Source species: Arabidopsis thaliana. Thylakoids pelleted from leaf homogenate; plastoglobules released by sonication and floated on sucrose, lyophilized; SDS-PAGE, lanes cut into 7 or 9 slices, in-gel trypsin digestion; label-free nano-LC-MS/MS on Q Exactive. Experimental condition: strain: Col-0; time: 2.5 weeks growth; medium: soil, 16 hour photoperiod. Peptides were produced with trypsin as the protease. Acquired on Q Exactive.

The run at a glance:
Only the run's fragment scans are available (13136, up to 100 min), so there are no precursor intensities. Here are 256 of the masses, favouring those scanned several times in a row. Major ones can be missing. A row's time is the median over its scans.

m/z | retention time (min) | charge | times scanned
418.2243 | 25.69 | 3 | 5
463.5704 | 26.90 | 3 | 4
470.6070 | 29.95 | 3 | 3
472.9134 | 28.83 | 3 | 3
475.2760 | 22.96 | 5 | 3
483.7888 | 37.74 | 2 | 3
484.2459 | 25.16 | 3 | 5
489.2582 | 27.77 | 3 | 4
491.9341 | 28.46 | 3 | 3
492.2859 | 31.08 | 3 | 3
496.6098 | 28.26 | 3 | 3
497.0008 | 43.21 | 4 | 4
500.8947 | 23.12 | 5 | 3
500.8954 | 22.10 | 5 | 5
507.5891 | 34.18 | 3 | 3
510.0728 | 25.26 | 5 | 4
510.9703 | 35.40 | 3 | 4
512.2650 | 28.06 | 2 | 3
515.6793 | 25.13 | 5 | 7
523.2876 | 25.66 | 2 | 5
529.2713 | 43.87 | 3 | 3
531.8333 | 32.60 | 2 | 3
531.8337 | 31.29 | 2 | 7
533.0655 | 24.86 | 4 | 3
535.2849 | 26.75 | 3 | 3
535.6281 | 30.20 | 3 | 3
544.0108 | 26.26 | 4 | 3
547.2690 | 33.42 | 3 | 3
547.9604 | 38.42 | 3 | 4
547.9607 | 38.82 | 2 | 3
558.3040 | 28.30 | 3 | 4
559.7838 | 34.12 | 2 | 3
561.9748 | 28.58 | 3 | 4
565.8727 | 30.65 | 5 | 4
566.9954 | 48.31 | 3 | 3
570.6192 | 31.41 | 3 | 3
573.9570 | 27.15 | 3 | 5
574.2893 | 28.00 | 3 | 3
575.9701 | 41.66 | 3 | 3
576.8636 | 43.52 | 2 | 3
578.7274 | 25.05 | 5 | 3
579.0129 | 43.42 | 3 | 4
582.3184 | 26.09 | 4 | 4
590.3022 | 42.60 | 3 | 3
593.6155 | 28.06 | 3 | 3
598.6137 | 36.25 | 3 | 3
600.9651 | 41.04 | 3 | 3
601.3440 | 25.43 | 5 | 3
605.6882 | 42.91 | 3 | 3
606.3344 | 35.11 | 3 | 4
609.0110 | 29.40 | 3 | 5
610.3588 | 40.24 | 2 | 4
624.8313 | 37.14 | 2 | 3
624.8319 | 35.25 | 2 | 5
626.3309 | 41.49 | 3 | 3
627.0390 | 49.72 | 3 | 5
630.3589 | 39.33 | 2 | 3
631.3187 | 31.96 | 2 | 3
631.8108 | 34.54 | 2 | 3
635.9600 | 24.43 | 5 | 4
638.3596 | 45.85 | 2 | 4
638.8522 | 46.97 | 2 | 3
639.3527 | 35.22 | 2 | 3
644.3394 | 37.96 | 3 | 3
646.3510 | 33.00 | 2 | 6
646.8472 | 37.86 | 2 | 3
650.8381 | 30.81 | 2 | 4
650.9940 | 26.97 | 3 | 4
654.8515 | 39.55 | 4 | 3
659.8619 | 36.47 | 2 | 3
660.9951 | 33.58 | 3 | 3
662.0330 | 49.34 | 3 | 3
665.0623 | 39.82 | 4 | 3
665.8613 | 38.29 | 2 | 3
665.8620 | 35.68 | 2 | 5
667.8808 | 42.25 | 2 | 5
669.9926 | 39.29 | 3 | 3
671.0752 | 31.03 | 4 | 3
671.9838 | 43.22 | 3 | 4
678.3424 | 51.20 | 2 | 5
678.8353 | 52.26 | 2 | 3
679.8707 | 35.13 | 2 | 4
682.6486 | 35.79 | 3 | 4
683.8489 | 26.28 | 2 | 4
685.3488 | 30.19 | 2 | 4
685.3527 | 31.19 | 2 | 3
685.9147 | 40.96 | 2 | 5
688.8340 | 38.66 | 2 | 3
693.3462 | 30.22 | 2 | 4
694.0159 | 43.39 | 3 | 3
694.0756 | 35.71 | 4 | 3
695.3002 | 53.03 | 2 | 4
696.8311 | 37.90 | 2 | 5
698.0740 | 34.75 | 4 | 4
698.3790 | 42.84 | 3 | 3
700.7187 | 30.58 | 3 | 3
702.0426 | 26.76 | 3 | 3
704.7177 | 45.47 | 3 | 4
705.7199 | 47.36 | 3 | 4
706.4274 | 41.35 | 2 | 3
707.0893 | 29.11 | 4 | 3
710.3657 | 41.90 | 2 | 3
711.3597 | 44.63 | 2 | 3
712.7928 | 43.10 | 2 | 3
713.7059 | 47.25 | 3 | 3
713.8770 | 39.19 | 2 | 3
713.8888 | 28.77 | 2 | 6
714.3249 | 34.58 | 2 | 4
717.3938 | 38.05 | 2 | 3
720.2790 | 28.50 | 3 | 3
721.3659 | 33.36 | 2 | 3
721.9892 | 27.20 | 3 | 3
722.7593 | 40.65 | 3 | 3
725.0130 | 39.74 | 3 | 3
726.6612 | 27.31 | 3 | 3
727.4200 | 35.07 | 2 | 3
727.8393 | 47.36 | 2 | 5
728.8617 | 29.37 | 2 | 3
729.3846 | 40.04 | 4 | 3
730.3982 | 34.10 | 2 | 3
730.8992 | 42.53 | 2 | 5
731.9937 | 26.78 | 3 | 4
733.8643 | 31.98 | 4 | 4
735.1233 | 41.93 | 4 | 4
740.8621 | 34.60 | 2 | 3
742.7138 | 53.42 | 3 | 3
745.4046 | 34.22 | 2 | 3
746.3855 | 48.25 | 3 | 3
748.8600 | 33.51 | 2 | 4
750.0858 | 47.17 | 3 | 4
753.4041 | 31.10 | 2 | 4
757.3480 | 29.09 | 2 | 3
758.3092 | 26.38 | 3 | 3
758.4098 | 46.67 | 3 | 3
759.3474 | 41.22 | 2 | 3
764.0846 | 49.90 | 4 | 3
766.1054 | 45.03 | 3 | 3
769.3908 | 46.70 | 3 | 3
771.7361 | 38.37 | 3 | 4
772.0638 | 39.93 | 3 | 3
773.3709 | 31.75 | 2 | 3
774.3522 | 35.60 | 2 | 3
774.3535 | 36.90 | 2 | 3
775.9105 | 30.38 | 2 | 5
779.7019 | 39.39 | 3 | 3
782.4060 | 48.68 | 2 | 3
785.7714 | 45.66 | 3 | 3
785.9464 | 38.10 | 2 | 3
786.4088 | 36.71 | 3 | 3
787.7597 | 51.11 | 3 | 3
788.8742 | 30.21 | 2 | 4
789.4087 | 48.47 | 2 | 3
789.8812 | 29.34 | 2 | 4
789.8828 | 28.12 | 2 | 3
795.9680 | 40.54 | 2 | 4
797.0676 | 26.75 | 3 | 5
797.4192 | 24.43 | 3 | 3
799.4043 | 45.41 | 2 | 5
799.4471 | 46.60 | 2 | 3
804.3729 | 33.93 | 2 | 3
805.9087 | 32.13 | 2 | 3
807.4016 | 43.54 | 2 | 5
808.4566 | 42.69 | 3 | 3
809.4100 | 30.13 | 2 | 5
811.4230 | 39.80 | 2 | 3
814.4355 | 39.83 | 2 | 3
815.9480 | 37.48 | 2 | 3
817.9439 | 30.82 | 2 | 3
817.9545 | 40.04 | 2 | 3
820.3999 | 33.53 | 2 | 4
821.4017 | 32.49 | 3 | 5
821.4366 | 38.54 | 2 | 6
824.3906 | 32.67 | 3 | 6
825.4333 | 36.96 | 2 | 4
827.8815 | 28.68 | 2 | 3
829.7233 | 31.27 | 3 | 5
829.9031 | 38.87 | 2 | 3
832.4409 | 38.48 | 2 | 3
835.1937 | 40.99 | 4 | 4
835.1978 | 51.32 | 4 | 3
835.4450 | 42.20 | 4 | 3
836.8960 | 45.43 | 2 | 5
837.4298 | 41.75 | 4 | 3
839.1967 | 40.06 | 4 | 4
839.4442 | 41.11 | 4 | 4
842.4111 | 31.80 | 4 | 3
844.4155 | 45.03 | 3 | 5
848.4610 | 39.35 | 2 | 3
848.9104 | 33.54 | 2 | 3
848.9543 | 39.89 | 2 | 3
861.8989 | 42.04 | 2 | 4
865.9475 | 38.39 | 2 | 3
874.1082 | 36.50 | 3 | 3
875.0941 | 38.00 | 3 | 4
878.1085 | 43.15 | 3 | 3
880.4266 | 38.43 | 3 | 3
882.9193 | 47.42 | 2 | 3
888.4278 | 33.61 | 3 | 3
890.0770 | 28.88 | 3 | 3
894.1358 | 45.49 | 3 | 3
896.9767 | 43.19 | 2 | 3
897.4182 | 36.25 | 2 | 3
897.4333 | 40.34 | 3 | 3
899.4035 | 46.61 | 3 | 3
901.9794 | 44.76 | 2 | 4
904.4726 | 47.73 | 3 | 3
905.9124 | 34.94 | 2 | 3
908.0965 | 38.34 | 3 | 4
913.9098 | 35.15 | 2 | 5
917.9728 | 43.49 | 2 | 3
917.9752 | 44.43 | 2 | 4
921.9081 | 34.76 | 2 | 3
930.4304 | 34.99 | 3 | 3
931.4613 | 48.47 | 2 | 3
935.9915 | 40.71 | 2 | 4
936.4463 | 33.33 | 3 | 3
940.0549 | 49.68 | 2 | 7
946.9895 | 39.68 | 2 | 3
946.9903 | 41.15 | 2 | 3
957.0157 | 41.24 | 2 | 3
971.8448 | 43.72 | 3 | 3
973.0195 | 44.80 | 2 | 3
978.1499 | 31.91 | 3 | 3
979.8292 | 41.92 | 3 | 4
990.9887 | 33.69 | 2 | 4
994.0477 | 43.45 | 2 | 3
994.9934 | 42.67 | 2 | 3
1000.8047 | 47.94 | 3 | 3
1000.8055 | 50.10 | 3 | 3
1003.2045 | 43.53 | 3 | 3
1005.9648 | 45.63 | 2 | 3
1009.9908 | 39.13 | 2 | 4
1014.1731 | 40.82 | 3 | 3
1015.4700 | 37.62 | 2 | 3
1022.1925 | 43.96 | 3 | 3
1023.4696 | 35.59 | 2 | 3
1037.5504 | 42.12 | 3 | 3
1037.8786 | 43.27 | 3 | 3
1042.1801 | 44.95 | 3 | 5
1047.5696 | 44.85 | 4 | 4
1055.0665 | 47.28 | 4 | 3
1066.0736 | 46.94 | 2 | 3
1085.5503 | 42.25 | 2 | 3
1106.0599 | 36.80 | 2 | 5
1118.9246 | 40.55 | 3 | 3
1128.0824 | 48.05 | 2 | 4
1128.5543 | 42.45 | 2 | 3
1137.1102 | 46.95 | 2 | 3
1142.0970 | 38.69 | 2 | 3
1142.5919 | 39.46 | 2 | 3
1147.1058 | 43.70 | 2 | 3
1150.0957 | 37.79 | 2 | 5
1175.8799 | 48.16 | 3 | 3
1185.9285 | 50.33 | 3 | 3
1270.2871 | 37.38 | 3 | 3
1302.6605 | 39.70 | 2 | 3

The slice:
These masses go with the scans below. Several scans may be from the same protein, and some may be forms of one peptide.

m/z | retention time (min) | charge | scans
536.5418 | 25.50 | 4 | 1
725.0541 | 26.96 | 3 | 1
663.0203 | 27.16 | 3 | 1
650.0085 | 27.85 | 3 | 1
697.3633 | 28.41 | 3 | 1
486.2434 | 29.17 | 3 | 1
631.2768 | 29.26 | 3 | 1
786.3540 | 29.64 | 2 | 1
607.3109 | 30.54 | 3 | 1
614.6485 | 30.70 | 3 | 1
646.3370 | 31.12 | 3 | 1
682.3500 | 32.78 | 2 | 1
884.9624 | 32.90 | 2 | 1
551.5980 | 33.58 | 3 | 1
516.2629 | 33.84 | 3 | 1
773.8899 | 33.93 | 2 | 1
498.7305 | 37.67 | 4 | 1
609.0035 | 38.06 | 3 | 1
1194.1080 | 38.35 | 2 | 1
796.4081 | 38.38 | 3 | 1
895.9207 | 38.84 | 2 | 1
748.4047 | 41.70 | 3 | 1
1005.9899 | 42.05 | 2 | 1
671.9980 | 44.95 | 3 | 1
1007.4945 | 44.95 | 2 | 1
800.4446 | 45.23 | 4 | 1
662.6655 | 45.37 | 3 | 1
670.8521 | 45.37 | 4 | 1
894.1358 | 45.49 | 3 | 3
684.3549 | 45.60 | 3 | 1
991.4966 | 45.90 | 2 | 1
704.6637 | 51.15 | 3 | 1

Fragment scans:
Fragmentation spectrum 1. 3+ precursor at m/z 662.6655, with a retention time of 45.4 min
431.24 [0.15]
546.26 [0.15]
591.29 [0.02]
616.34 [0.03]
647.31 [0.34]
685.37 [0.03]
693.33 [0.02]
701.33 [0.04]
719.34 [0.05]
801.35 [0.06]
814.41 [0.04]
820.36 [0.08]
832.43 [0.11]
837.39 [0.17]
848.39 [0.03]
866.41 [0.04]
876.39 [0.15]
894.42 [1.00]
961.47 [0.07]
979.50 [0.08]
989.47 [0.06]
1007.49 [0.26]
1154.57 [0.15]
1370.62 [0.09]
Fragment assignments: 431.24 = y3 | 546.26 = y4 | 616.34 = b7 | 647.31 = y5 | 685.37 = b8-18 | 814.41 = b9-18 | 820.36 = y6-17 | 832.43 = b9 | 837.39 = y6 | 876.39 = y7-18 | 894.42 = y7 | 961.47 = b10-18 | 979.50 = b10 | 989.47 = y8-18 | 1007.49 = y8 | 1154.57 = y9 | 1370.62 = y11
ID: LAGIGGFSEFLGW(kyn)TDQQR
Conf.: low
Lower-ranked matches: none
From: Rhodanese-like domain-containing protein 11, chloroplastic (STR11, Q0WWT7), if the peptide is right

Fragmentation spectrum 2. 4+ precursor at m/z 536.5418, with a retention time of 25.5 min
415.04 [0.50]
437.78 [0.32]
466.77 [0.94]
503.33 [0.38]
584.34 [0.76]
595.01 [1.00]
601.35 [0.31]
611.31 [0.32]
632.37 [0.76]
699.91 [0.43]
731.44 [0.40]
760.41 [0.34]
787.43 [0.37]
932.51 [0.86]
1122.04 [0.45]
Fragment assignments: 466.77 = y9^2 | 503.33 = y4 | 595.01 = y18^3 | 632.37 = y5 | 731.44 = y6 | 932.51 = y9
ID: DGTSPTVKPAASVSGGVETVKR
Conf.: low
Lower-ranked matches: none
From: T1N15.25 (Q9LP61), if the peptide is right

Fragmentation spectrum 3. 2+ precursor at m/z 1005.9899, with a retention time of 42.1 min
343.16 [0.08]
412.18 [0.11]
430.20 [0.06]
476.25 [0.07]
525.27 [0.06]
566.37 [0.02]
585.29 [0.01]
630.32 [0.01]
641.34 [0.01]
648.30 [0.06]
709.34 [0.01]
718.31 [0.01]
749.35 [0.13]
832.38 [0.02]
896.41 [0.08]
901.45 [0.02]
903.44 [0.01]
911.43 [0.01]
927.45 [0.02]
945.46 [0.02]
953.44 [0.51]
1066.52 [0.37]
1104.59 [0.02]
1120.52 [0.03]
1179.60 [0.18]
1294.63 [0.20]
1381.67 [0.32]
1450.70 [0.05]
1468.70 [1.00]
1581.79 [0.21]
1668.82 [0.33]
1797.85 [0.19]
Fragment assignments: 412.18 = b4-18 | 430.20 = b4 | 476.25 = y4 | 525.27 = b5-18 | 630.32 = b6 | 648.30 = y6 | 749.35 = y7 | 832.38 = b8 | 896.41 = y8 | 927.45 = b9-18 | 945.46 = b9 | 953.44 = y9 | 1066.52 = y10 | 1179.60 = y11 | 1294.63 = y12 | 1381.67 = y13 | 1450.70 = y14-18 | 1468.70 = y14 | 1581.79 = y15 | 1668.82 = y16 | 1797.85 = y17
ID: NVESISSDILGFTGDEATR
Conf.: high
Lower-ranked matches: none
From: Protein TRIGALACTOSYLDIACYLGLYCEROL 2, chloroplastic (TGD2, Q9LTR2)

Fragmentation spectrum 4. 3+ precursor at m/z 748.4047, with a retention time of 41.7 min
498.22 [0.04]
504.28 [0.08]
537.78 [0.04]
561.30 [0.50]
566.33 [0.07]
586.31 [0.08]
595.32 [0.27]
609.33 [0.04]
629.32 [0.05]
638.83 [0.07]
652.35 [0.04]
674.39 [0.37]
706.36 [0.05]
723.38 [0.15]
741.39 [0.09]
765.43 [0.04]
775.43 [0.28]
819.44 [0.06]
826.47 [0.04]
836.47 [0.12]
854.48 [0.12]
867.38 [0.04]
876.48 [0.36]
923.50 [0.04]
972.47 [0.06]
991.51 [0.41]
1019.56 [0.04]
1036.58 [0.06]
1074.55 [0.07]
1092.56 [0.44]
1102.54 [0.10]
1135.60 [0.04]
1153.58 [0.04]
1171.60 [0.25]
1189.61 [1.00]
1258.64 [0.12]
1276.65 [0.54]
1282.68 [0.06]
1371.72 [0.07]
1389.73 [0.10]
Fragment assignments: 504.28 = y4 | 537.78 = y10-18^2 | 561.30 = y5 | 586.31 = y11-18^2 | 595.32 = y11^2 | 629.32 = int. PTDTTL | 638.83 = y12^2 | 674.39 = y6 | 723.38 = b8-18 | 741.39 = b8 | 775.43 = y7 | 836.47 = b9-18 | 854.48 = b9 | 876.48 = y8 | 991.51 = y9 | 1036.58 = b11-18 | 1074.55 = y10-18 | 1092.56 = y10 | 1171.60 = y11-18 | 1189.61 = y11 | 1258.64 = y12-18 | 1276.65 = y12 | 1371.72 = y13-18 | 1389.73 = y13
ID: LNGINAASLLSPTDTTLGSIER
Conf.: high
Lower-ranked matches: none
From: A_TM021B04.11 protein (A_TM021B04.11, O04645)

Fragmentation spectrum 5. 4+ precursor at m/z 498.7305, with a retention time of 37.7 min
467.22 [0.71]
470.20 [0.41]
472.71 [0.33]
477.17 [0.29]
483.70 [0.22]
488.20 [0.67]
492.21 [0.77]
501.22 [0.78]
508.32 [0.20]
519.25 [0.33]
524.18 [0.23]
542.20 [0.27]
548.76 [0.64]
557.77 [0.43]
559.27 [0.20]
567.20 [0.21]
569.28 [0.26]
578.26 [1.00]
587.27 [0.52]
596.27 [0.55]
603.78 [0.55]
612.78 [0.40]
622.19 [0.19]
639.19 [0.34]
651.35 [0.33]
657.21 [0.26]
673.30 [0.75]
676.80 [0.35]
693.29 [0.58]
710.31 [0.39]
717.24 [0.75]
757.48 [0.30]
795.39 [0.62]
Fragment assignments: -
ID: not identified

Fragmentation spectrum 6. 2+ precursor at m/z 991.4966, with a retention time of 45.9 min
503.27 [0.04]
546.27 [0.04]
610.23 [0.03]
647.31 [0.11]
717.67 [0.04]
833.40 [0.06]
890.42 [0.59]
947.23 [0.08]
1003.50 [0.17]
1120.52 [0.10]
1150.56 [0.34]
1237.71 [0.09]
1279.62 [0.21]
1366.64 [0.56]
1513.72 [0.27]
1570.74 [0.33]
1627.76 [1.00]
Fragment assignments: 546.27 = y4 | 647.31 = y5 | 833.40 = y6 | 890.42 = y7 | 1003.50 = y8 | 1150.56 = y9 | 1279.62 = y10 | 1366.64 = y11 | 1513.72 = y12 | 1570.74 = y13 | 1627.76 = y14
ID: LAGIGGFSEFLGWTDQQR
Conf.: high
Lower-ranked matches: none
From: Rhodanese-like domain-containing protein 11, chloroplastic (STR11, Q0WWT7)

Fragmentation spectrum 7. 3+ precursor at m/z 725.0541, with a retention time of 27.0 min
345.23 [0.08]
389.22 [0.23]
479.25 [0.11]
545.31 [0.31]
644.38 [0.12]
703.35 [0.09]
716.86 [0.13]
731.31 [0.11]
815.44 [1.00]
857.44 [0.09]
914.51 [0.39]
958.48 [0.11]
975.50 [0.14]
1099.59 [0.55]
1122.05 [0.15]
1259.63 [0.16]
Fragment assignments: 479.25 = b9-18^2 | 545.31 = y5 | 644.38 = y6 | 815.44 = y8 | 914.51 = y9 | 958.48 = b9-17 | 975.50 = b9 | 1099.59 = y11 | 1259.63 = b12
ID: LISKNC(cam)SATVGQVGNVGVNQK
Conf.: fairly high
Lower-ranked matches: none
From: Large ribosomal subunit protein uL2cz/uL2cy (rpl2-A, P56791)

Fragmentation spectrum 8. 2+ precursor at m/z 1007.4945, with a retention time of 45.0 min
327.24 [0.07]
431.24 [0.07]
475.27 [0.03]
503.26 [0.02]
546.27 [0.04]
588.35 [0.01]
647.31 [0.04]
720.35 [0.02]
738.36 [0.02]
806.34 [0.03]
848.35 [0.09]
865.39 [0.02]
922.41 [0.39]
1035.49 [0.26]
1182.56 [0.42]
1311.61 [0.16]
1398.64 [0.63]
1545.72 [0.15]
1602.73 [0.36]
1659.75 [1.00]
Relative to scan 6, this peptide measures about 32.00 Da heavier. The peaks in common include that scan's y4 and y5. Shifted by that mass: scan 6's y6 to 865.39, y7 to 922.41, y8 to 1035.49, y9 to 1182.56, y10 to 1311.61.
Fragment assignments: 431.24 = y3 | 546.27 = y4 | 647.31 = y5 | 848.35 = y6-17 | 865.39 = y6 | 922.41 = y7 | 1035.49 = y8 | 1182.56 = y9 | 1311.61 = y10 | 1398.64 = y11 | 1602.73 = y13 | 1659.75 = y14
ID: LAGIGGFSEFLGW(diox)TDQQR
Conf.: fairly high
Lower-ranked matches: none
From: Rhodanese-like domain-containing protein 11, chloroplastic (STR11, Q0WWT7)

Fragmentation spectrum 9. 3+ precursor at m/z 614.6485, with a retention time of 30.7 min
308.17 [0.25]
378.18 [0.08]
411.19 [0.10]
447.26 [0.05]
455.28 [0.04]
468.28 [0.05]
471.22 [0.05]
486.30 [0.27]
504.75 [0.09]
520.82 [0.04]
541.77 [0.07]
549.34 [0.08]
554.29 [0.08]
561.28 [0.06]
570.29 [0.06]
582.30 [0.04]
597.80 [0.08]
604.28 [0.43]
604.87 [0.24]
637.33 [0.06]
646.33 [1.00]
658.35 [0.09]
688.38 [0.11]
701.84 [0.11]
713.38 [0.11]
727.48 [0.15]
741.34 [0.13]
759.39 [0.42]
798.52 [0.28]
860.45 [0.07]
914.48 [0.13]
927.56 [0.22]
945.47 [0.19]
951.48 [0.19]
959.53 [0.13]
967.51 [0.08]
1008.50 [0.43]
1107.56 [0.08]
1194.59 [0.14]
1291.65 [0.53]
Fragment assignments: 378.18 = y3 | 411.19 = int. PEPS | 504.75 = y9^2 | 554.29 = y10^2 | 597.80 = y11^2 | 604.28 = y5 | 637.33 = y12-18^2 | 646.33 = y12^2 | 701.84 = y13-18^2 | 741.34 = y6 | 759.39 = y14^2 | 951.48 = y8 | 1008.50 = y9 | 1107.56 = y10 | 1194.59 = y11 | 1291.65 = y12
ID: NPIPEPSVGPLHPEC(pam)GK
Conf.: medium
Lower-ranked matches: none
From: Protein TRIGALACTOSYLDIACYLGLYCEROL 2, chloroplastic (TGD2, Q9LTR2), if the peptide is right

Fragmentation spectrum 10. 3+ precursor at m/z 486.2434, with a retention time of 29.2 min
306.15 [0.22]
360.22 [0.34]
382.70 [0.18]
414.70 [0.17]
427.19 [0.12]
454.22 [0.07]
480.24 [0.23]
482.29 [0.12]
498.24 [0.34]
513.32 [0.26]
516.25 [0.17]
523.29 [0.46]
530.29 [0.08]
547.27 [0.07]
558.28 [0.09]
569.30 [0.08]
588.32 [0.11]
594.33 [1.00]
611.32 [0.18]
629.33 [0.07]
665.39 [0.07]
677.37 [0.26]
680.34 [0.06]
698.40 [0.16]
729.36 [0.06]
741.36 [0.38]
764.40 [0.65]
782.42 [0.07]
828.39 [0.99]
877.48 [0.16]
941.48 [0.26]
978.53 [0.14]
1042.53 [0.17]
Fragment assignments: 360.22 = y4 | 382.70 = y8-64^2 | 414.70 = y8^2 | 480.24 = precursor-18^3 | 498.24 = b7-18 | 523.29 = y5 | 594.33 = y6 | 611.32 = b8-18 | 629.33 = b8 | 677.37 = y7-64 | 741.36 = y7 | 764.40 = y8-64 | 828.39 = y8 | 877.48 = y9-64 | 941.48 = y9 | 978.53 = y10-64 | 1042.53 = y10
ID: AGAGSATLSM(ox)AYAAAK
Conf.: fairly high
Lower-ranked matches: none
From: Malate dehydrogenase 2, peroxisomal (PMDH2, Q9ZP05)

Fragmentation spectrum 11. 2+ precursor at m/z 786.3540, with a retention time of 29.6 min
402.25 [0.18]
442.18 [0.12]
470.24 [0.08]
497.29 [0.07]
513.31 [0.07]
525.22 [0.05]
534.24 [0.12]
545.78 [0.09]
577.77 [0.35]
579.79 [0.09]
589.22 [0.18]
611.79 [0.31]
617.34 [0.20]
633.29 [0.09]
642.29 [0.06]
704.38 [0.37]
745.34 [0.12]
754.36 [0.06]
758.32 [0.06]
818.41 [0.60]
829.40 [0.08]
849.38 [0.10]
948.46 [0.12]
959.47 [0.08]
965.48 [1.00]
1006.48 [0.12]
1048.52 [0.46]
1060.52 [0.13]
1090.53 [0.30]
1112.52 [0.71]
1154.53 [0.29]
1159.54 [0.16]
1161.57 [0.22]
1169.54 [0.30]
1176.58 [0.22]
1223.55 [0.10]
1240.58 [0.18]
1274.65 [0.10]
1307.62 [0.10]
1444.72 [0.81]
Fragment assignments: 402.25 = y4 | 442.18 = b4-18 | 589.22 = b5-18 | 611.79 = y11-18^2 | 617.34 = y6 | 704.38 = y7 | 754.36 = precursor-64^2 | 818.41 = y8 | 948.46 = y9-17 | 965.48 = y9 | 1048.52 = y10-64 | 1112.52 = y10 | 1176.58 = y11-64 | 1223.55 = y11-17 | 1240.58 = y11 | 1307.62 = y12-64
ID: EAMQM(ox)FNSSQIGGR
Conf.: high
Lower-ranked matches: none
From: RNA-binding protein CP33, chloroplastic (CP33, Q39061)

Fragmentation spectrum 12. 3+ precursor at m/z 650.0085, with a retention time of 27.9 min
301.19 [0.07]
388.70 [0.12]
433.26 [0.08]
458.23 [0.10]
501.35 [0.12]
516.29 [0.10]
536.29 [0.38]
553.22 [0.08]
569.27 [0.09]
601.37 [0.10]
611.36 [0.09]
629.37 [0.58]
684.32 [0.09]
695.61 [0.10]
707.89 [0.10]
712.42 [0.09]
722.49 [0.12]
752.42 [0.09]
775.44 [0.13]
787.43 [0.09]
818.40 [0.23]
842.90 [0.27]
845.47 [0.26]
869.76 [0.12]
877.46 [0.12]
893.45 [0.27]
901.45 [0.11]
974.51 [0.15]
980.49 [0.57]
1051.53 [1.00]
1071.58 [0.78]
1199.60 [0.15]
Fragment assignments: 388.70 = b7^2 | 501.35 = y4 | 516.29 = b5 | 536.29 = y9^2 | 601.37 = a6 | 611.36 = b6-18 | 629.37 = b6 | 684.32 = int. PENTEL | 845.47 = y7 | 877.46 = b8 | 901.45 = b16^2 | 974.51 = b9 | 1071.58 = y9 | 1199.60 = b11-18
ID: KVNSSIM(ox)TPENTELIQK
Conf.: high
Lower-ranked matches: none
From: Protein TRIGALACTOSYLDIACYLGLYCEROL 2, chloroplastic (TGD2, Q9LTR2)

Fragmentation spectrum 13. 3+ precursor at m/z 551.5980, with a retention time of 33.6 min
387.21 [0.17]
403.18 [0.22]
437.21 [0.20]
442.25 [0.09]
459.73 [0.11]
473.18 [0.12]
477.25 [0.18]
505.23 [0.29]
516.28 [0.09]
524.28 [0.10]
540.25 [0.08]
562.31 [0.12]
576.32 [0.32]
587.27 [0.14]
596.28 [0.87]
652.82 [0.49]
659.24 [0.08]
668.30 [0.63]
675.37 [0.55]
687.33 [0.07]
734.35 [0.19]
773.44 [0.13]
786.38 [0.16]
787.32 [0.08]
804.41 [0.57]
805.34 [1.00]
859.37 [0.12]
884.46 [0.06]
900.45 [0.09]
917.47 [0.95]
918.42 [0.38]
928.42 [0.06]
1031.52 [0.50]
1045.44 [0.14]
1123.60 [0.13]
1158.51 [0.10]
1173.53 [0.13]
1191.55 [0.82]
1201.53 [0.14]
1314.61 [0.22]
Fragment assignments: 403.18 = y7^2 | 473.18 = int. HYGD | 505.23 = y5 | 587.27 = y10-18^2 | 596.28 = y10^2 | 652.82 = y11^2 | 734.35 = y12^2 | 805.34 = y7 | 918.42 = y8 | 1031.52 = y9 | 1173.53 = y10-18 | 1191.55 = y10
ID: NAYIC(cam)LIHYGDGEK
Conf.: high
Lower-ranked matches: none
From: Large ribosomal subunit protein uL2cz/uL2cy (rpl2-A, P56791)

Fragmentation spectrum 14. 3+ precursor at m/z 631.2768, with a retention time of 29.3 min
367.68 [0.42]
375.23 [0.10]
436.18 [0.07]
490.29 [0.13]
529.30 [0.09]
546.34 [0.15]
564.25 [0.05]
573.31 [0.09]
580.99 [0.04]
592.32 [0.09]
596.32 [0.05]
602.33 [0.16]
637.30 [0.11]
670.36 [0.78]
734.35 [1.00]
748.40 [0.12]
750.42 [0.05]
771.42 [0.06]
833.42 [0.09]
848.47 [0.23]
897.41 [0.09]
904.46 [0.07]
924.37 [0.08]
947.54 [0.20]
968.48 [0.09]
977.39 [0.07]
Fragment assignments: 367.68 = y6^2 | 375.23 = y3 | 436.18 = b4 | 564.25 = b5 | 637.30 = y5 | 670.36 = y6-64 | 734.35 = y6 | 897.41 = y7 | 904.46 = y8-64 | 924.37 = b9 | 977.39 = b10-18
ID: SYNAQSASDAYPM(ox)DISR
Conf.: fairly high
Lower-ranked matches: none
From: GDSL esterase/lipase At1g29670 (At1g29670, Q9C7N4)

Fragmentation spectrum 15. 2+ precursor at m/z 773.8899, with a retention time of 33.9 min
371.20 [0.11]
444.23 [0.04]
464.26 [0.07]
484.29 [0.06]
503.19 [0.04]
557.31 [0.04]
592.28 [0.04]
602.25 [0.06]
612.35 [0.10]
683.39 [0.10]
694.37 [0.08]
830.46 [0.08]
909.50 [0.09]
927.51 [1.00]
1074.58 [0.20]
Fragment assignments: 444.23 = int. PFAGA | 464.26 = y9^2 | 484.29 = y4 | 557.31 = int. PFAGAL | 602.25 = b7-18 | 612.35 = y6 | 683.39 = y7 | 830.46 = y8 | 909.50 = y9-18 | 927.51 = y9 | 1074.58 = y10
ID: VGDGGSFPFAGALHSK
Conf.: fairly high
Lower-ranked matches: none
From: Probable pectin methylesterase CGR2 (CGR2, Q9M2Y6)

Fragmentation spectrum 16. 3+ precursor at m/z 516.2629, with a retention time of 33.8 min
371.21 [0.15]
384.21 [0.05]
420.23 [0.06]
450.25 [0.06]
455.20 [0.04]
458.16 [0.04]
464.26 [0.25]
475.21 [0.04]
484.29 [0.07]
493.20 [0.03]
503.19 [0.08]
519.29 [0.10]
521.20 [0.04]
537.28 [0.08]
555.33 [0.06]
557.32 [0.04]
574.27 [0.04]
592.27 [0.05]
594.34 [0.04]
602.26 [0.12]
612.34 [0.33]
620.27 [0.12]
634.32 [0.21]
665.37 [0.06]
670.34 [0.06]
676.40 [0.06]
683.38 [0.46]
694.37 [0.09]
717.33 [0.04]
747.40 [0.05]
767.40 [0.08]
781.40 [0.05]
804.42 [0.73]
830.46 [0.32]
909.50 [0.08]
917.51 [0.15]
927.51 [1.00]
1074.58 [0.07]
The same neutral mass as scan 15, at another charge and at about the same time. Recurring here: that scan's y4, y6, y7, y8, y9, y9^2 and y10.
Fragment assignments: 371.21 = y3 | 464.26 = y9^2 | 484.29 = y4 | 555.33 = y5 | 592.27 = a7 | 594.34 = y6-18 | 602.26 = b7-18 | 612.34 = y6 | 620.27 = b7 | 665.37 = y7-18 | 683.38 = y7 | 717.33 = b8 | 830.46 = y8 | 909.50 = y9-18 | 927.51 = y9 | 1074.58 = y10
ID: VGDGGSFPFAGALHSK
Conf.: high
Lower-ranked matches: none
From: Probable pectin methylesterase CGR2 (CGR2, Q9M2Y6)

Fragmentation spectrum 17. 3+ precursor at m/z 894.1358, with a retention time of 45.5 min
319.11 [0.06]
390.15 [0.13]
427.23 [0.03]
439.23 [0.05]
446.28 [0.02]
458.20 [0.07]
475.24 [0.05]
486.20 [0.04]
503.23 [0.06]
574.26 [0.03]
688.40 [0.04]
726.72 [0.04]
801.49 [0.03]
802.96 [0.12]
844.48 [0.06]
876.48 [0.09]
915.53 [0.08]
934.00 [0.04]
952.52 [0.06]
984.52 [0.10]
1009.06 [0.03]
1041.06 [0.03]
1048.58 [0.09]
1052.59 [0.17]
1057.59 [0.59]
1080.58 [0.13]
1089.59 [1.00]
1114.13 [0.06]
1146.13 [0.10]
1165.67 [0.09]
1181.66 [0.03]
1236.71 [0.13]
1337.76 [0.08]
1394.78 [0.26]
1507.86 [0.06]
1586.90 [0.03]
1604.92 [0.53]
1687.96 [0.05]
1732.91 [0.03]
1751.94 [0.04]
Fragment assignments: 319.11 = b3 | 390.15 = b4 | 439.23 = b5-64 | 446.28 = y4 | 475.24 = a5 | 503.23 = b5 | 574.26 = int. PLTDM(ox) | 688.40 = y6 | 801.49 = y7 | 802.96 = y15^2 | 844.48 = y16-64^2 | 876.48 = y16^2 | 915.53 = y8 | 934.00 = y17^2 | 952.52 = y18-64^2 | 984.52 = y18^2 | 1009.06 = y19-64^2 | 1041.06 = y19^2 | 1052.59 = y9 | 1057.59 = y20-64^2 | 1080.58 = y20-18^2 | 1089.59 = y20^2 | 1114.13 = y21-64^2 | 1146.13 = y21^2 | 1165.67 = y10 | 1181.66 = y22^2 | 1236.71 = y11 | 1337.76 = y12 | 1394.78 = y13 | 1507.86 = y14 | 1586.90 = y15-18 | 1604.92 = y15 | 1687.96 = y16-64 | 1751.94 = y16
ID: M(ox)GNALPLTDM(ox)PLGTAIHNIEITLGR
Conf.: high
Lower-ranked matches: none
From: Large ribosomal subunit protein uL2cz/uL2cy (rpl2-A, P56791)

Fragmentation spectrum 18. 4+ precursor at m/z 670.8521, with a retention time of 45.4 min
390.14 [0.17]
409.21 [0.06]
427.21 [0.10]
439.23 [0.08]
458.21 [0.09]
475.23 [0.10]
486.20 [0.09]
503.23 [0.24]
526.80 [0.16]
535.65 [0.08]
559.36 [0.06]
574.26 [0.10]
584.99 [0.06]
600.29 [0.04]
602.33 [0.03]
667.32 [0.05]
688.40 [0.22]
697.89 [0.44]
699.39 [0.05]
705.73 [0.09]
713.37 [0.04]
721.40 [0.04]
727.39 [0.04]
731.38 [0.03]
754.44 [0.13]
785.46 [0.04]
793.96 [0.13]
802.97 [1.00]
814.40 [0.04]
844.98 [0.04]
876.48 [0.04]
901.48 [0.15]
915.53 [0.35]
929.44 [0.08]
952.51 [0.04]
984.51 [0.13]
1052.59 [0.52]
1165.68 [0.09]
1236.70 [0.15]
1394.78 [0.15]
The same neutral mass as scan 17, in a different charge state and at about the same time. Recurring here: scan 17's y8, y9, y10, y11, y13, y15^2, y16^2 and y18^2.
Fragment assignments: 390.14 = b4 | 439.23 = b5-64 | 486.20 = b5-17 | 503.23 = b5 | 526.80 = y9^2 | 535.65 = y15^3 | 559.36 = y5 | 600.29 = b6 | 688.40 = y6 | 697.89 = y13^2 | 713.37 = b7 | 754.44 = y14^2 | 793.96 = y15-18^2 | 802.97 = y15^2 | 814.40 = b8 | 876.48 = y16^2 | 915.53 = y8 | 929.44 = b9 | 984.51 = y18^2 | 1052.59 = y9 | 1165.68 = y10 | 1236.70 = y11 | 1394.78 = y13
ID: M(ox)GNALPLTDM(ox)PLGTAIHNIEITLGR
Conf.: high
Lower-ranked matches: none
From: Large ribosomal subunit protein uL2cz/uL2cy (rpl2-A, P56791)

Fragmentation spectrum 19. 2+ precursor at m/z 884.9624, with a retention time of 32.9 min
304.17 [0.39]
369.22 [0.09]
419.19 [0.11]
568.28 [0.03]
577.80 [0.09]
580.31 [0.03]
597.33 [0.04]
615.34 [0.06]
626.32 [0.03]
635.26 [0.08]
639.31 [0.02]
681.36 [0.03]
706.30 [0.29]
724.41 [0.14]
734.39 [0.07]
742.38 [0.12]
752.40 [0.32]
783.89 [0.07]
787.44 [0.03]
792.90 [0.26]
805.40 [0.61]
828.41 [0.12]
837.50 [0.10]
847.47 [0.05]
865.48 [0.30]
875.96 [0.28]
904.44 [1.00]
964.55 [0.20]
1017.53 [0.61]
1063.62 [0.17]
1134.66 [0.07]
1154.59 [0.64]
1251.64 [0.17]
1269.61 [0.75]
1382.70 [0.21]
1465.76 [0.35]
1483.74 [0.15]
Fragment assignments: 369.22 = b4-18 | 419.19 = y3 | 577.80 = y10^2 | 597.33 = b6-18 | 615.34 = b6 | 635.26 = y5 | 706.30 = y6 | 734.39 = b7-18 | 742.38 = y13^2 | 752.40 = b7 | 783.89 = y14-18^2 | 792.90 = y14^2 | 828.41 = y15^2 | 847.47 = b8-18 | 865.48 = b8 | 875.96 = precursor-18^2 | 904.44 = y8 | 964.55 = b9 | 1017.53 = y9 | 1063.62 = b10 | 1134.66 = b11 | 1154.59 = y10 | 1269.61 = y11 | 1382.70 = y12 | 1465.76 = b14 | 1483.74 = y13
ID: LATTLDHIVVATDDER
Conf.: high
Lower-ranked matches: none
From: 3-deoxy-manno-octulosonate cytidylyltransferase, mitochondrial (KDSB, Q9C920)

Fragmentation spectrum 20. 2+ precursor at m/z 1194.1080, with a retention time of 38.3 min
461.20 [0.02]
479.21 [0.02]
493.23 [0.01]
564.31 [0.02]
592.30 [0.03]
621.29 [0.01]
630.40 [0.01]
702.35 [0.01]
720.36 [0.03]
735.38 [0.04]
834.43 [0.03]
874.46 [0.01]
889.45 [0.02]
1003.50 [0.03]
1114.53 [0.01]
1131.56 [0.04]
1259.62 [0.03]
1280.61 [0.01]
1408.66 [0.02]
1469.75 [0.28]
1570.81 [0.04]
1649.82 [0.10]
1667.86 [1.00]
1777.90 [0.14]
Fragment assignments: 461.20 = b4-18 | 493.23 = int. YSEL | 564.31 = a5 | 592.30 = b5 | 702.35 = b6-18 | 720.36 = b6 | 735.38 = y12^2 | 834.43 = y14^2 | 874.46 = y7 | 889.45 = y15-18^2 | 1003.50 = y8 | 1114.53 = y9-17 | 1131.56 = y9 | 1259.62 = y10 | 1469.75 = y12 | 1570.81 = y13 | 1667.86 = y14 | 1777.90 = y15-18
ID: VYSELQPTPLQQEEDLEQLK
Conf.: fairly high
Lower-ranked matches: none
From: 3-deoxy-manno-octulosonate cytidylyltransferase, mitochondrial (KDSB, Q9C920)

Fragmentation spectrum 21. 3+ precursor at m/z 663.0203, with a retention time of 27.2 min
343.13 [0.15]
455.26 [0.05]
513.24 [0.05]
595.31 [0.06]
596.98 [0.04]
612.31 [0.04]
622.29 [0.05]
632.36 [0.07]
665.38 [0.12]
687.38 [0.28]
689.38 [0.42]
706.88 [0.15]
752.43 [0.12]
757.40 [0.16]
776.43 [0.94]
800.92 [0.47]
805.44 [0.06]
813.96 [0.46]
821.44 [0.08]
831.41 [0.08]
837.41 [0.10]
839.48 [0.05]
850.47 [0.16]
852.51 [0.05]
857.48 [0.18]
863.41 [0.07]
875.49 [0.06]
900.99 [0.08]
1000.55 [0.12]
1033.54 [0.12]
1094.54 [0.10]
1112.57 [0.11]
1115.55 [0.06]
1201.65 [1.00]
Fragment assignments: 632.36 = y6 | 689.38 = y7 | 805.44 = y17-17^2 | 813.96 = y17^2 | 857.48 = y18^2 | 875.49 = y9 | 1094.54 = b12-18 | 1112.57 = b12 | 1201.65 = y13
ID: DGTSPTVKPAASVSGGVETVK
Conf.: fairly high
Lower-ranked matches: none
From: T1N15.25 (Q9LP61)

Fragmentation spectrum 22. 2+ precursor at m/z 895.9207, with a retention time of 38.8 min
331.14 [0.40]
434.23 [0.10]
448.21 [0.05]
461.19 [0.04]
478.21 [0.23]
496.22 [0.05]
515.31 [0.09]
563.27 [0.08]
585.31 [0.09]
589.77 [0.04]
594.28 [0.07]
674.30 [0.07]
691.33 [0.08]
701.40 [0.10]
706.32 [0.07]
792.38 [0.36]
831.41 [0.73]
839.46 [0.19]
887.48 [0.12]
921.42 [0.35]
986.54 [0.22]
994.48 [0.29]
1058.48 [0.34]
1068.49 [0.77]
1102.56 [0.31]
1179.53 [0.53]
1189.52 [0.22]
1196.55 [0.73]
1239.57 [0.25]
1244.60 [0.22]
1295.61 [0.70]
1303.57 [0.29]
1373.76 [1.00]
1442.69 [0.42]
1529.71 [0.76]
Fragment assignments: 331.14 = b3-18 | 478.21 = b4-18 | 496.22 = b4 | 563.27 = y5 | 589.77 = y10-18^2 | 674.30 = y6-17 | 691.33 = y6 | 706.32 = b6-17 | 792.38 = y7 | 921.42 = y8 | 1068.49 = y9 | 1179.53 = y10-17 | 1196.55 = y10 | 1295.61 = y11 | 1442.69 = y12 | 1529.71 = y13
ID: NFSFVQFETQEDATK
Conf.: high
Lower-ranked matches: none
From: Serine/arginine-rich splicing factor RS31 (RS31, P92964)

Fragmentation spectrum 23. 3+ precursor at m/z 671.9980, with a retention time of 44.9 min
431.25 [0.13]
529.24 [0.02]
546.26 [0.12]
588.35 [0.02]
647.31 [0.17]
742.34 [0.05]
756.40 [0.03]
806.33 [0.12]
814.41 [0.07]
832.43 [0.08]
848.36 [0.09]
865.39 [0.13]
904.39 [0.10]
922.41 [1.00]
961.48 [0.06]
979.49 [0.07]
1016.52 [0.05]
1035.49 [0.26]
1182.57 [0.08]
Fragment assignments: 529.24 = y4-17 | 546.26 = y4 | 647.31 = y5 | 814.41 = b9-18 | 832.43 = b9 | 848.36 = y6-17 | 865.39 = y6 | 904.39 = y7-18 | 922.41 = y7 | 961.48 = b10-18 | 979.49 = b10 | 1035.49 = y8 | 1182.57 = y9
ID: LAGIGGFSEFLGW(diox)TDQQR
Conf.: low
Lower-ranked matches: none
From: Rhodanese-like domain-containing protein 11, chloroplastic (STR11, Q0WWT7), if the peptide is right

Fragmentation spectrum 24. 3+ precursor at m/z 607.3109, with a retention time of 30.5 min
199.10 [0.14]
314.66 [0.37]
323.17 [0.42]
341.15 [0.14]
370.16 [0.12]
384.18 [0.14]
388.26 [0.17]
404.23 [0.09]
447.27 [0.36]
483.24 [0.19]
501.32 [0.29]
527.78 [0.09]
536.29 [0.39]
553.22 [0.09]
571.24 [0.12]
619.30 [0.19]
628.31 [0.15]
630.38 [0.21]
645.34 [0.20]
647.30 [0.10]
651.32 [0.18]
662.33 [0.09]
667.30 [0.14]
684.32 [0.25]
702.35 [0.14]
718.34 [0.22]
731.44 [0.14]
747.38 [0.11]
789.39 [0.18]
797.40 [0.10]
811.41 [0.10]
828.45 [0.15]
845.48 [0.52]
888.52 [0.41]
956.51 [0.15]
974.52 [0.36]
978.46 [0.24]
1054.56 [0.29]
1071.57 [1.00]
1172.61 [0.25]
Compared with scan 12, the neutral mass is about 128.09 Da lighter. Recurring here: that scan's y7, y9 and y9^2.
Fragment assignments: 341.15 = int. PEN | 388.26 = y3 | 527.78 = y9-17^2 | 536.29 = y9^2 | 571.24 = int. PENTE | 630.38 = y5 | 651.32 = y11-18^2 | 684.32 = int. PENTEL | 731.44 = y6 | 828.45 = y7-17 | 845.48 = y7 | 956.51 = y8-18 | 974.52 = y8 | 1054.56 = y9-17 | 1071.57 = y9 | 1172.61 = y10
ID: VNSSIM(ox)TPENTELIQK
Conf.: fairly high
Lower-ranked matches: none
From: Protein TRIGALACTOSYLDIACYLGLYCEROL 2, chloroplastic (TGD2, Q9LTR2)

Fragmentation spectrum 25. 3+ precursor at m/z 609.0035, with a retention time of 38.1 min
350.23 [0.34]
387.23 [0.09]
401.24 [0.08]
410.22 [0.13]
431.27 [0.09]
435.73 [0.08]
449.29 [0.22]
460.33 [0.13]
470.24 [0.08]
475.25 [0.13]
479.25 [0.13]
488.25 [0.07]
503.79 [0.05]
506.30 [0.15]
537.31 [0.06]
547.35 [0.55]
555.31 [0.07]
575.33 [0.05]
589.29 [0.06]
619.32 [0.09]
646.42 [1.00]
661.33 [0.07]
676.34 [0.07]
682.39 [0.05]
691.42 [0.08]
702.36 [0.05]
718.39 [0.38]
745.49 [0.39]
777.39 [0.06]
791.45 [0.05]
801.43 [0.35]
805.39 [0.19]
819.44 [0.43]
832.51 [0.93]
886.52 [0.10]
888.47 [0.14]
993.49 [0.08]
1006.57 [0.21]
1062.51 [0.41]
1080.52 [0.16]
Fragment assignments: 410.22 = b8^2 | 449.29 = b4 | 488.25 = b9-18^2 | 503.79 = y9^2 | 547.35 = y5 | 646.42 = y6 | 718.39 = b7 | 745.49 = y7 | 791.45 = a8 | 801.43 = b8-18 | 819.44 = b8 | 832.51 = y8 | 993.49 = b9 | 1006.57 = y9 | 1062.51 = b10-18 | 1080.52 = b10
ID: VLHVGPDTC(pam)SVVSSLLK
Conf.: fairly high
Lower-ranked matches: none
From: Probable pectin methylesterase CGR2 (CGR2, Q9M2Y6)

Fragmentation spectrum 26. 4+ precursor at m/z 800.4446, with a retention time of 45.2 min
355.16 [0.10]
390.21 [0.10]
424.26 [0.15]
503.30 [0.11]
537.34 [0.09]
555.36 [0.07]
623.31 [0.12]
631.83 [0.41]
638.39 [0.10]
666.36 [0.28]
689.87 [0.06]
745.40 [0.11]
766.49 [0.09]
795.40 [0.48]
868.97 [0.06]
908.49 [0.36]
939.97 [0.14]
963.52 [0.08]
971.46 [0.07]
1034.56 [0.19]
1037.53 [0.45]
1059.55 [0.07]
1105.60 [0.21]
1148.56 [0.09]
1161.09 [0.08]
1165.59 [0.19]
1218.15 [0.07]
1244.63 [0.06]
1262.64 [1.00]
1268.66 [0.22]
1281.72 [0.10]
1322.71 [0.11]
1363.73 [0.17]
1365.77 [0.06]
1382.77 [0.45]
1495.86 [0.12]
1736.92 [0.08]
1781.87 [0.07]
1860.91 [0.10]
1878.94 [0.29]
Fragment assignments: 390.21 = y3 | 503.30 = y4 | 537.34 = b6-18 | 555.36 = b6 | 623.31 = y10-17^2 | 631.83 = y10^2 | 638.39 = int. PLLSQV | 666.36 = y5 | 745.40 = y19^3 | 795.40 = y6 | 908.49 = y7 | 939.97 = y16^2 | 1037.53 = y8 | 1148.56 = y9-17 | 1161.09 = y20^2 | 1165.59 = y9 | 1244.63 = y10-18 | 1262.64 = y10 | 1322.71 = y23^2 | 1781.87 = y15 | 1860.91 = y16-18 | 1878.94 = y16
ID: AGVTILPLLSQVKPPSSFTPQEIEYLTNR
Conf.: fairly high
Lower-ranked matches: none
From: Malate dehydrogenase 2, peroxisomal (PMDH2, Q9ZP05)

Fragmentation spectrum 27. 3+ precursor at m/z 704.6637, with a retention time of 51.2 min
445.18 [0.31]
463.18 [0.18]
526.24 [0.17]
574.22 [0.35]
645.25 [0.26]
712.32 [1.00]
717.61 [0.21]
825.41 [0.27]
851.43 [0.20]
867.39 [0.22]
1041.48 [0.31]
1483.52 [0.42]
Fragment assignments: 445.18 = b4 | 463.18 = int. AFDE | 574.22 = b5 | 645.25 = b6 | 712.32 = y6 | 825.41 = y7 | 1041.48 = y9
ID: (pyro)-QAFDEAIAELDTLGEESYK
Conf.: fairly high
Lower-ranked matches: none
From: 14-3-3-like protein GF14 phi (GRF4, P46077) (or a close relative)

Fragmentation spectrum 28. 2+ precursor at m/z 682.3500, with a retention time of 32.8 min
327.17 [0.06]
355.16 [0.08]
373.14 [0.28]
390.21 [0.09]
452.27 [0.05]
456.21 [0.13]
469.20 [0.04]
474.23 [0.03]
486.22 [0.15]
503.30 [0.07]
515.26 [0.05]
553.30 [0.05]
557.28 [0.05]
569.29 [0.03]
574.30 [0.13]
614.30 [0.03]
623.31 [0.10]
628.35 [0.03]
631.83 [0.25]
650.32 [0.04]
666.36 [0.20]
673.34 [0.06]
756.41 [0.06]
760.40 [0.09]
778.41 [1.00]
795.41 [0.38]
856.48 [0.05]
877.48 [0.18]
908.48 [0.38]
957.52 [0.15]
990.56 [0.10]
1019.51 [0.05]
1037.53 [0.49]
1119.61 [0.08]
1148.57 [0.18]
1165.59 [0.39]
Relative to scan 26, this peptide measures about 1835.06 Da lighter. Recurring here: that scan's y3, y4, y5, y6, y7, y8, y9 and y10^2.
Fragment assignments: 327.17 = b3 | 390.21 = y3 | 456.21 = b4 | 503.30 = y4 | 569.29 = b5 | 574.30 = y9-18^2 | 623.31 = y10-17^2 | 631.83 = y10^2 | 666.36 = y5 | 673.34 = precursor-18^2 | 795.41 = y6 | 908.48 = y7 | 1019.51 = y8-18 | 1037.53 = y8 | 1148.57 = y9-17 | 1165.59 = y9
ID: TPQEIEYLTNR
Conf.: high
Lower-ranked matches: none
From: Malate dehydrogenase 2, peroxisomal (PMDH2, Q9ZP05)

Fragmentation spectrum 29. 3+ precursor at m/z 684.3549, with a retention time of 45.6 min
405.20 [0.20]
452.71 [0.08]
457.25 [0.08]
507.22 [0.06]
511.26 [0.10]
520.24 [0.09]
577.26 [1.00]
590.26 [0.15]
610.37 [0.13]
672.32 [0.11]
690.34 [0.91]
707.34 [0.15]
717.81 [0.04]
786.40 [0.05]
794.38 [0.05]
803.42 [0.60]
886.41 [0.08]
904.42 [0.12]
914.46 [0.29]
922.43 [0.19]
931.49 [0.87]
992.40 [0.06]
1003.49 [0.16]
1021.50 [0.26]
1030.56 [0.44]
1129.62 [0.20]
Fragment assignments: 405.20 = y3 | 457.25 = y8-18^2 | 507.22 = b4 | 520.24 = y4 | 577.26 = y5 | 590.26 = b5-18 | 690.34 = y6 | 707.34 = b6 | 786.40 = y7-17 | 803.42 = y7 | 904.42 = b8-18 | 914.46 = y8-17 | 922.43 = b8 | 931.49 = y8 | 1003.49 = b9-18 | 1021.50 = b9 | 1030.56 = y9 | 1129.62 = y10
ID: NYQTTVSQVVQLLGDETR
Conf.: high
Lower-ranked matches: none
From: GDSL esterase/lipase At1g29670 (At1g29670, Q9C7N4)

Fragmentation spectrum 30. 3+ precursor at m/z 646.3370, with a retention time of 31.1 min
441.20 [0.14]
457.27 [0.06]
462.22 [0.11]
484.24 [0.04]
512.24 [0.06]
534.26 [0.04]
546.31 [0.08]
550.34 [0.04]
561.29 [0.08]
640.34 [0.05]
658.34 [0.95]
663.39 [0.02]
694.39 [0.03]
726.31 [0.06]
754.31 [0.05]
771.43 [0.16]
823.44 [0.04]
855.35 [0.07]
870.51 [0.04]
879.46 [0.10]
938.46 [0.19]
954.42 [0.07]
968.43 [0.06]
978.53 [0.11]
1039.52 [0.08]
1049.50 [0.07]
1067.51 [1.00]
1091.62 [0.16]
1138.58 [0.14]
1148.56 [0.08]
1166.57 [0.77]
Fragment assignments: 441.20 = int. PVED | 462.22 = y4 | 512.24 = int. PVEDA | 534.26 = b10^2 | 550.34 = b5 | 561.29 = y5 | 640.34 = b12^2 | 658.34 = y6 | 694.39 = b7 | 771.43 = y7 | 823.44 = b8 | 870.51 = y8 | 938.46 = b9 | 1039.52 = a10 | 1049.50 = b10-18 | 1067.51 = b10 | 1138.58 = a11 | 1148.56 = b11-18 | 1166.57 = b11
ID: VLTVHGSEDEVIPVEDAK
Conf.: high
Lower-ranked matches: none
From: Serine aminopeptidase S33 domain-containing protein (At3g47590, A0A654FDN1)

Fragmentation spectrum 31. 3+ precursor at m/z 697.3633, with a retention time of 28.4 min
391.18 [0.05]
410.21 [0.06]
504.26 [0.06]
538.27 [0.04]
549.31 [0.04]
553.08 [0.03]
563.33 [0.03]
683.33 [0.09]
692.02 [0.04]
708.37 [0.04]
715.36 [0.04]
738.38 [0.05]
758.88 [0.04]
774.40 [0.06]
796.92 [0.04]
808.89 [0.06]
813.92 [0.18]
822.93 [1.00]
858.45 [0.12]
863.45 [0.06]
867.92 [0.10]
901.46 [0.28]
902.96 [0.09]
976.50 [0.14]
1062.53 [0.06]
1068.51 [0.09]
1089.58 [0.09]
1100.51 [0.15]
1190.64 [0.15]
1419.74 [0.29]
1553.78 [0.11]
Fragment assignments: 391.18 = y3 | 504.26 = y4 | 774.40 = y13^2 | 813.92 = y14-18^2 | 822.93 = y14^2 | 858.45 = y15^2 | 976.50 = y8 | 1089.58 = y9 | 1190.64 = y10 | 1419.74 = y12
ID: SSISAPQTQTINTEKLEDK
Conf.: high
Lower-ranked matches: none
From: Photosynthetic NDH subunit of subcomplex B 2, chloroplastic (PNSB2, Q94AQ8)

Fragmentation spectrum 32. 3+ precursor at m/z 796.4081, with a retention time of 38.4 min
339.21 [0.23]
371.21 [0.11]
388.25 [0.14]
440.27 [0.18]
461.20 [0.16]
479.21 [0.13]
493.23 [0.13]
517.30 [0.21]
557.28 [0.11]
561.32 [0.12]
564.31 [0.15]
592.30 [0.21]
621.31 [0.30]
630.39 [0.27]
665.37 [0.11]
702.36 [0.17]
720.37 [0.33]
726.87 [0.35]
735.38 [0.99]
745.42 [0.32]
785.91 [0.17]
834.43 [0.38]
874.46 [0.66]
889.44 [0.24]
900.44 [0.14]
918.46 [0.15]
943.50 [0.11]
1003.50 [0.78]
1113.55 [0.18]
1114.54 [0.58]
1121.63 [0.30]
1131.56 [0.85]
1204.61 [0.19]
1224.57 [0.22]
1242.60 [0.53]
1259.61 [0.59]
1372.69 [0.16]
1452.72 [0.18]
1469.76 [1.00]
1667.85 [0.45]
Same neutral mass as scan 20, at another charge and at about the same time. Recurring here: scan 20's y7, y8, y9, y10, y12, y12^2, y14 and y14^2.
Fragment assignments: 461.20 = b4-18 | 479.21 = b4 | 493.23 = int. YSEL | 517.30 = y4 | 557.28 = y9-18^2 | 564.31 = a5 | 592.30 = b5 | 621.31 = y10-18^2 | 630.39 = y5 | 665.37 = int. PTPLQQ | 702.36 = b6-18 | 720.37 = b6 | 726.87 = y12-17^2 | 735.38 = y12^2 | 745.42 = y6 | 785.91 = y13^2 | 834.43 = y14^2 | 874.46 = y7 | 889.44 = y15-18^2 | 900.44 = b8-18 | 918.46 = b8 | 1003.50 = y8 | 1113.55 = y9-18 | 1114.54 = y9-17 | 1131.56 = y9 | 1242.60 = y10-17 | 1259.61 = y10 | 1372.69 = y11 | 1452.72 = y12-17 | 1469.76 = y12 | 1667.85 = y14
ID: VYSELQPTPLQQEEDLEQLK
Conf.: high
Lower-ranked matches: none
From: 3-deoxy-manno-octulosonate cytidylyltransferase, mitochondrial (KDSB, Q9C920)

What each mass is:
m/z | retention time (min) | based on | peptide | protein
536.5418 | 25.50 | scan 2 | DGTSPTVKPAASVSGGVETVKR (uncertain) | T1N15.25 (Q9LP61), if the peptide is right
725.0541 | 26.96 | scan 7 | LISKNC(cam)SATVGQVGNVGVNQK | rpl2-A
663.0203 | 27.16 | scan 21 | DGTSPTVKPAASVSGGVETVK | T1N15.25 (Q9LP61)
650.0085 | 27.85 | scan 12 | KVNSSIM(ox)TPENTELIQK | TGD2
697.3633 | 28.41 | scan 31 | SSISAPQTQTINTEKLEDK | PNSB2
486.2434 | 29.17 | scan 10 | AGAGSATLSM(ox)AYAAAK | PMDH2
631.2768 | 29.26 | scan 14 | SYNAQSASDAYPM(ox)DISR | At1g29670
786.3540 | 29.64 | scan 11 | EAMQM(ox)FNSSQIGGR | CP33
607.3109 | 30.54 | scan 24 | VNSSIM(ox)TPENTELIQK | TGD2
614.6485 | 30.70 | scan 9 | NPIPEPSVGPLHPEC(pam)GK (uncertain) | TGD2, if the peptide is right
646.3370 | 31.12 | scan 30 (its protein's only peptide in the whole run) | VLTVHGSEDEVIPVEDAK | Serine aminopeptidase S33 domain-containing protein (A0A654FDN1) (rests on one peptide)
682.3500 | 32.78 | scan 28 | TPQEIEYLTNR | PMDH2
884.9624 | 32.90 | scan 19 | LATTLDHIVVATDDER | KDSB
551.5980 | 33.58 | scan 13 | NAYIC(cam)LIHYGDGEK | rpl2-A
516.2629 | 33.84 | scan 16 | VGDGGSFPFAGALHSK | CGR2
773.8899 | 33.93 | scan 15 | VGDGGSFPFAGALHSK | CGR2
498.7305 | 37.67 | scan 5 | not assigned | -
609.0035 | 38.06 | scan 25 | VLHVGPDTC(pam)SVVSSLLK | CGR2
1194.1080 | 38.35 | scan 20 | VYSELQPTPLQQEEDLEQLK | KDSB
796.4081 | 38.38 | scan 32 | VYSELQPTPLQQEEDLEQLK | KDSB
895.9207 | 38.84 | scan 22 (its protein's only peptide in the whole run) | NFSFVQFETQEDATK | RS31 (rests on one peptide)
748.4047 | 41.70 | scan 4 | LNGINAASLLSPTDTTLGSIER | A_TM021B04.11 protein (O04645)
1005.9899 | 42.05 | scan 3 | NVESISSDILGFTGDEATR | TGD2
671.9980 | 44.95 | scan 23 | LAGIGGFSEFLGW(diox)TDQQR (only a guess) | STR11, if the peptide is right
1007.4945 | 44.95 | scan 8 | LAGIGGFSEFLGW(diox)TDQQR | STR11
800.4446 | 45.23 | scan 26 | AGVTILPLLSQVKPPSSFTPQEIEYLTNR | PMDH2
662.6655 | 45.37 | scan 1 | LAGIGGFSEFLGW(kyn)TDQQR (only a guess) | STR11, if the peptide is right
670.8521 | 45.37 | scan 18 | M(ox)GNALPLTDM(ox)PLGTAIHNIEITLGR | rpl2-A
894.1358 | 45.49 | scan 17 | M(ox)GNALPLTDM(ox)PLGTAIHNIEITLGR | rpl2-A
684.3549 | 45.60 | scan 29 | NYQTTVSQVVQLLGDETR | At1g29670
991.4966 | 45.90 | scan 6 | LAGIGGFSEFLGWTDQQR | STR11
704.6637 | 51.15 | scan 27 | (pyro)-QAFDEAIAELDTLGEESYK | GRF4 (or a close relative)

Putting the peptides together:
- Scans 3, 12 and 24: 3 peptides of Protein TRIGALACTOSYLDIACYLGLYCEROL 2, chloroplastic (TGD2, Q9LTR2). These scans cover residues 322-338 and 349-367 of its 381 residues. Scan 9 may belong here too.
- Scans 7, 13, 17 and 18: 3 peptides of Large ribosomal subunit protein uL2cz/uL2cy (rpl2-A, P56791). These scans cover residues 86-99, 124-148 and 181-201 of its 274 residues.
- Scans 10, 26 and 28: 3 peptides of Malate dehydrogenase 2, peroxisomal (PMDH2, Q9ZP05). These scans cover residues 219-247 and 260-275 of its 354 residues.
- Scans 14 and 29: 2 peptides of GDSL esterase/lipase At1g29670 (At1g29670, Q9C7N4). These scans cover residues 135-152 and 343-359 of its 363 residues.
- Scans 15, 16 and 25: 2 peptides of Probable pectin methylesterase CGR2 (CGR2, Q9M2Y6). These scans cover residues 12-27 and 94-110 of its 261 residues.
- Scans 19, 20 and 32: 2 peptides of 3-deoxy-manno-octulosonate cytidylyltransferase, mitochondrial (KDSB, Q9C920). These scans cover residues 81-96 and 232-251 of its 290 residues.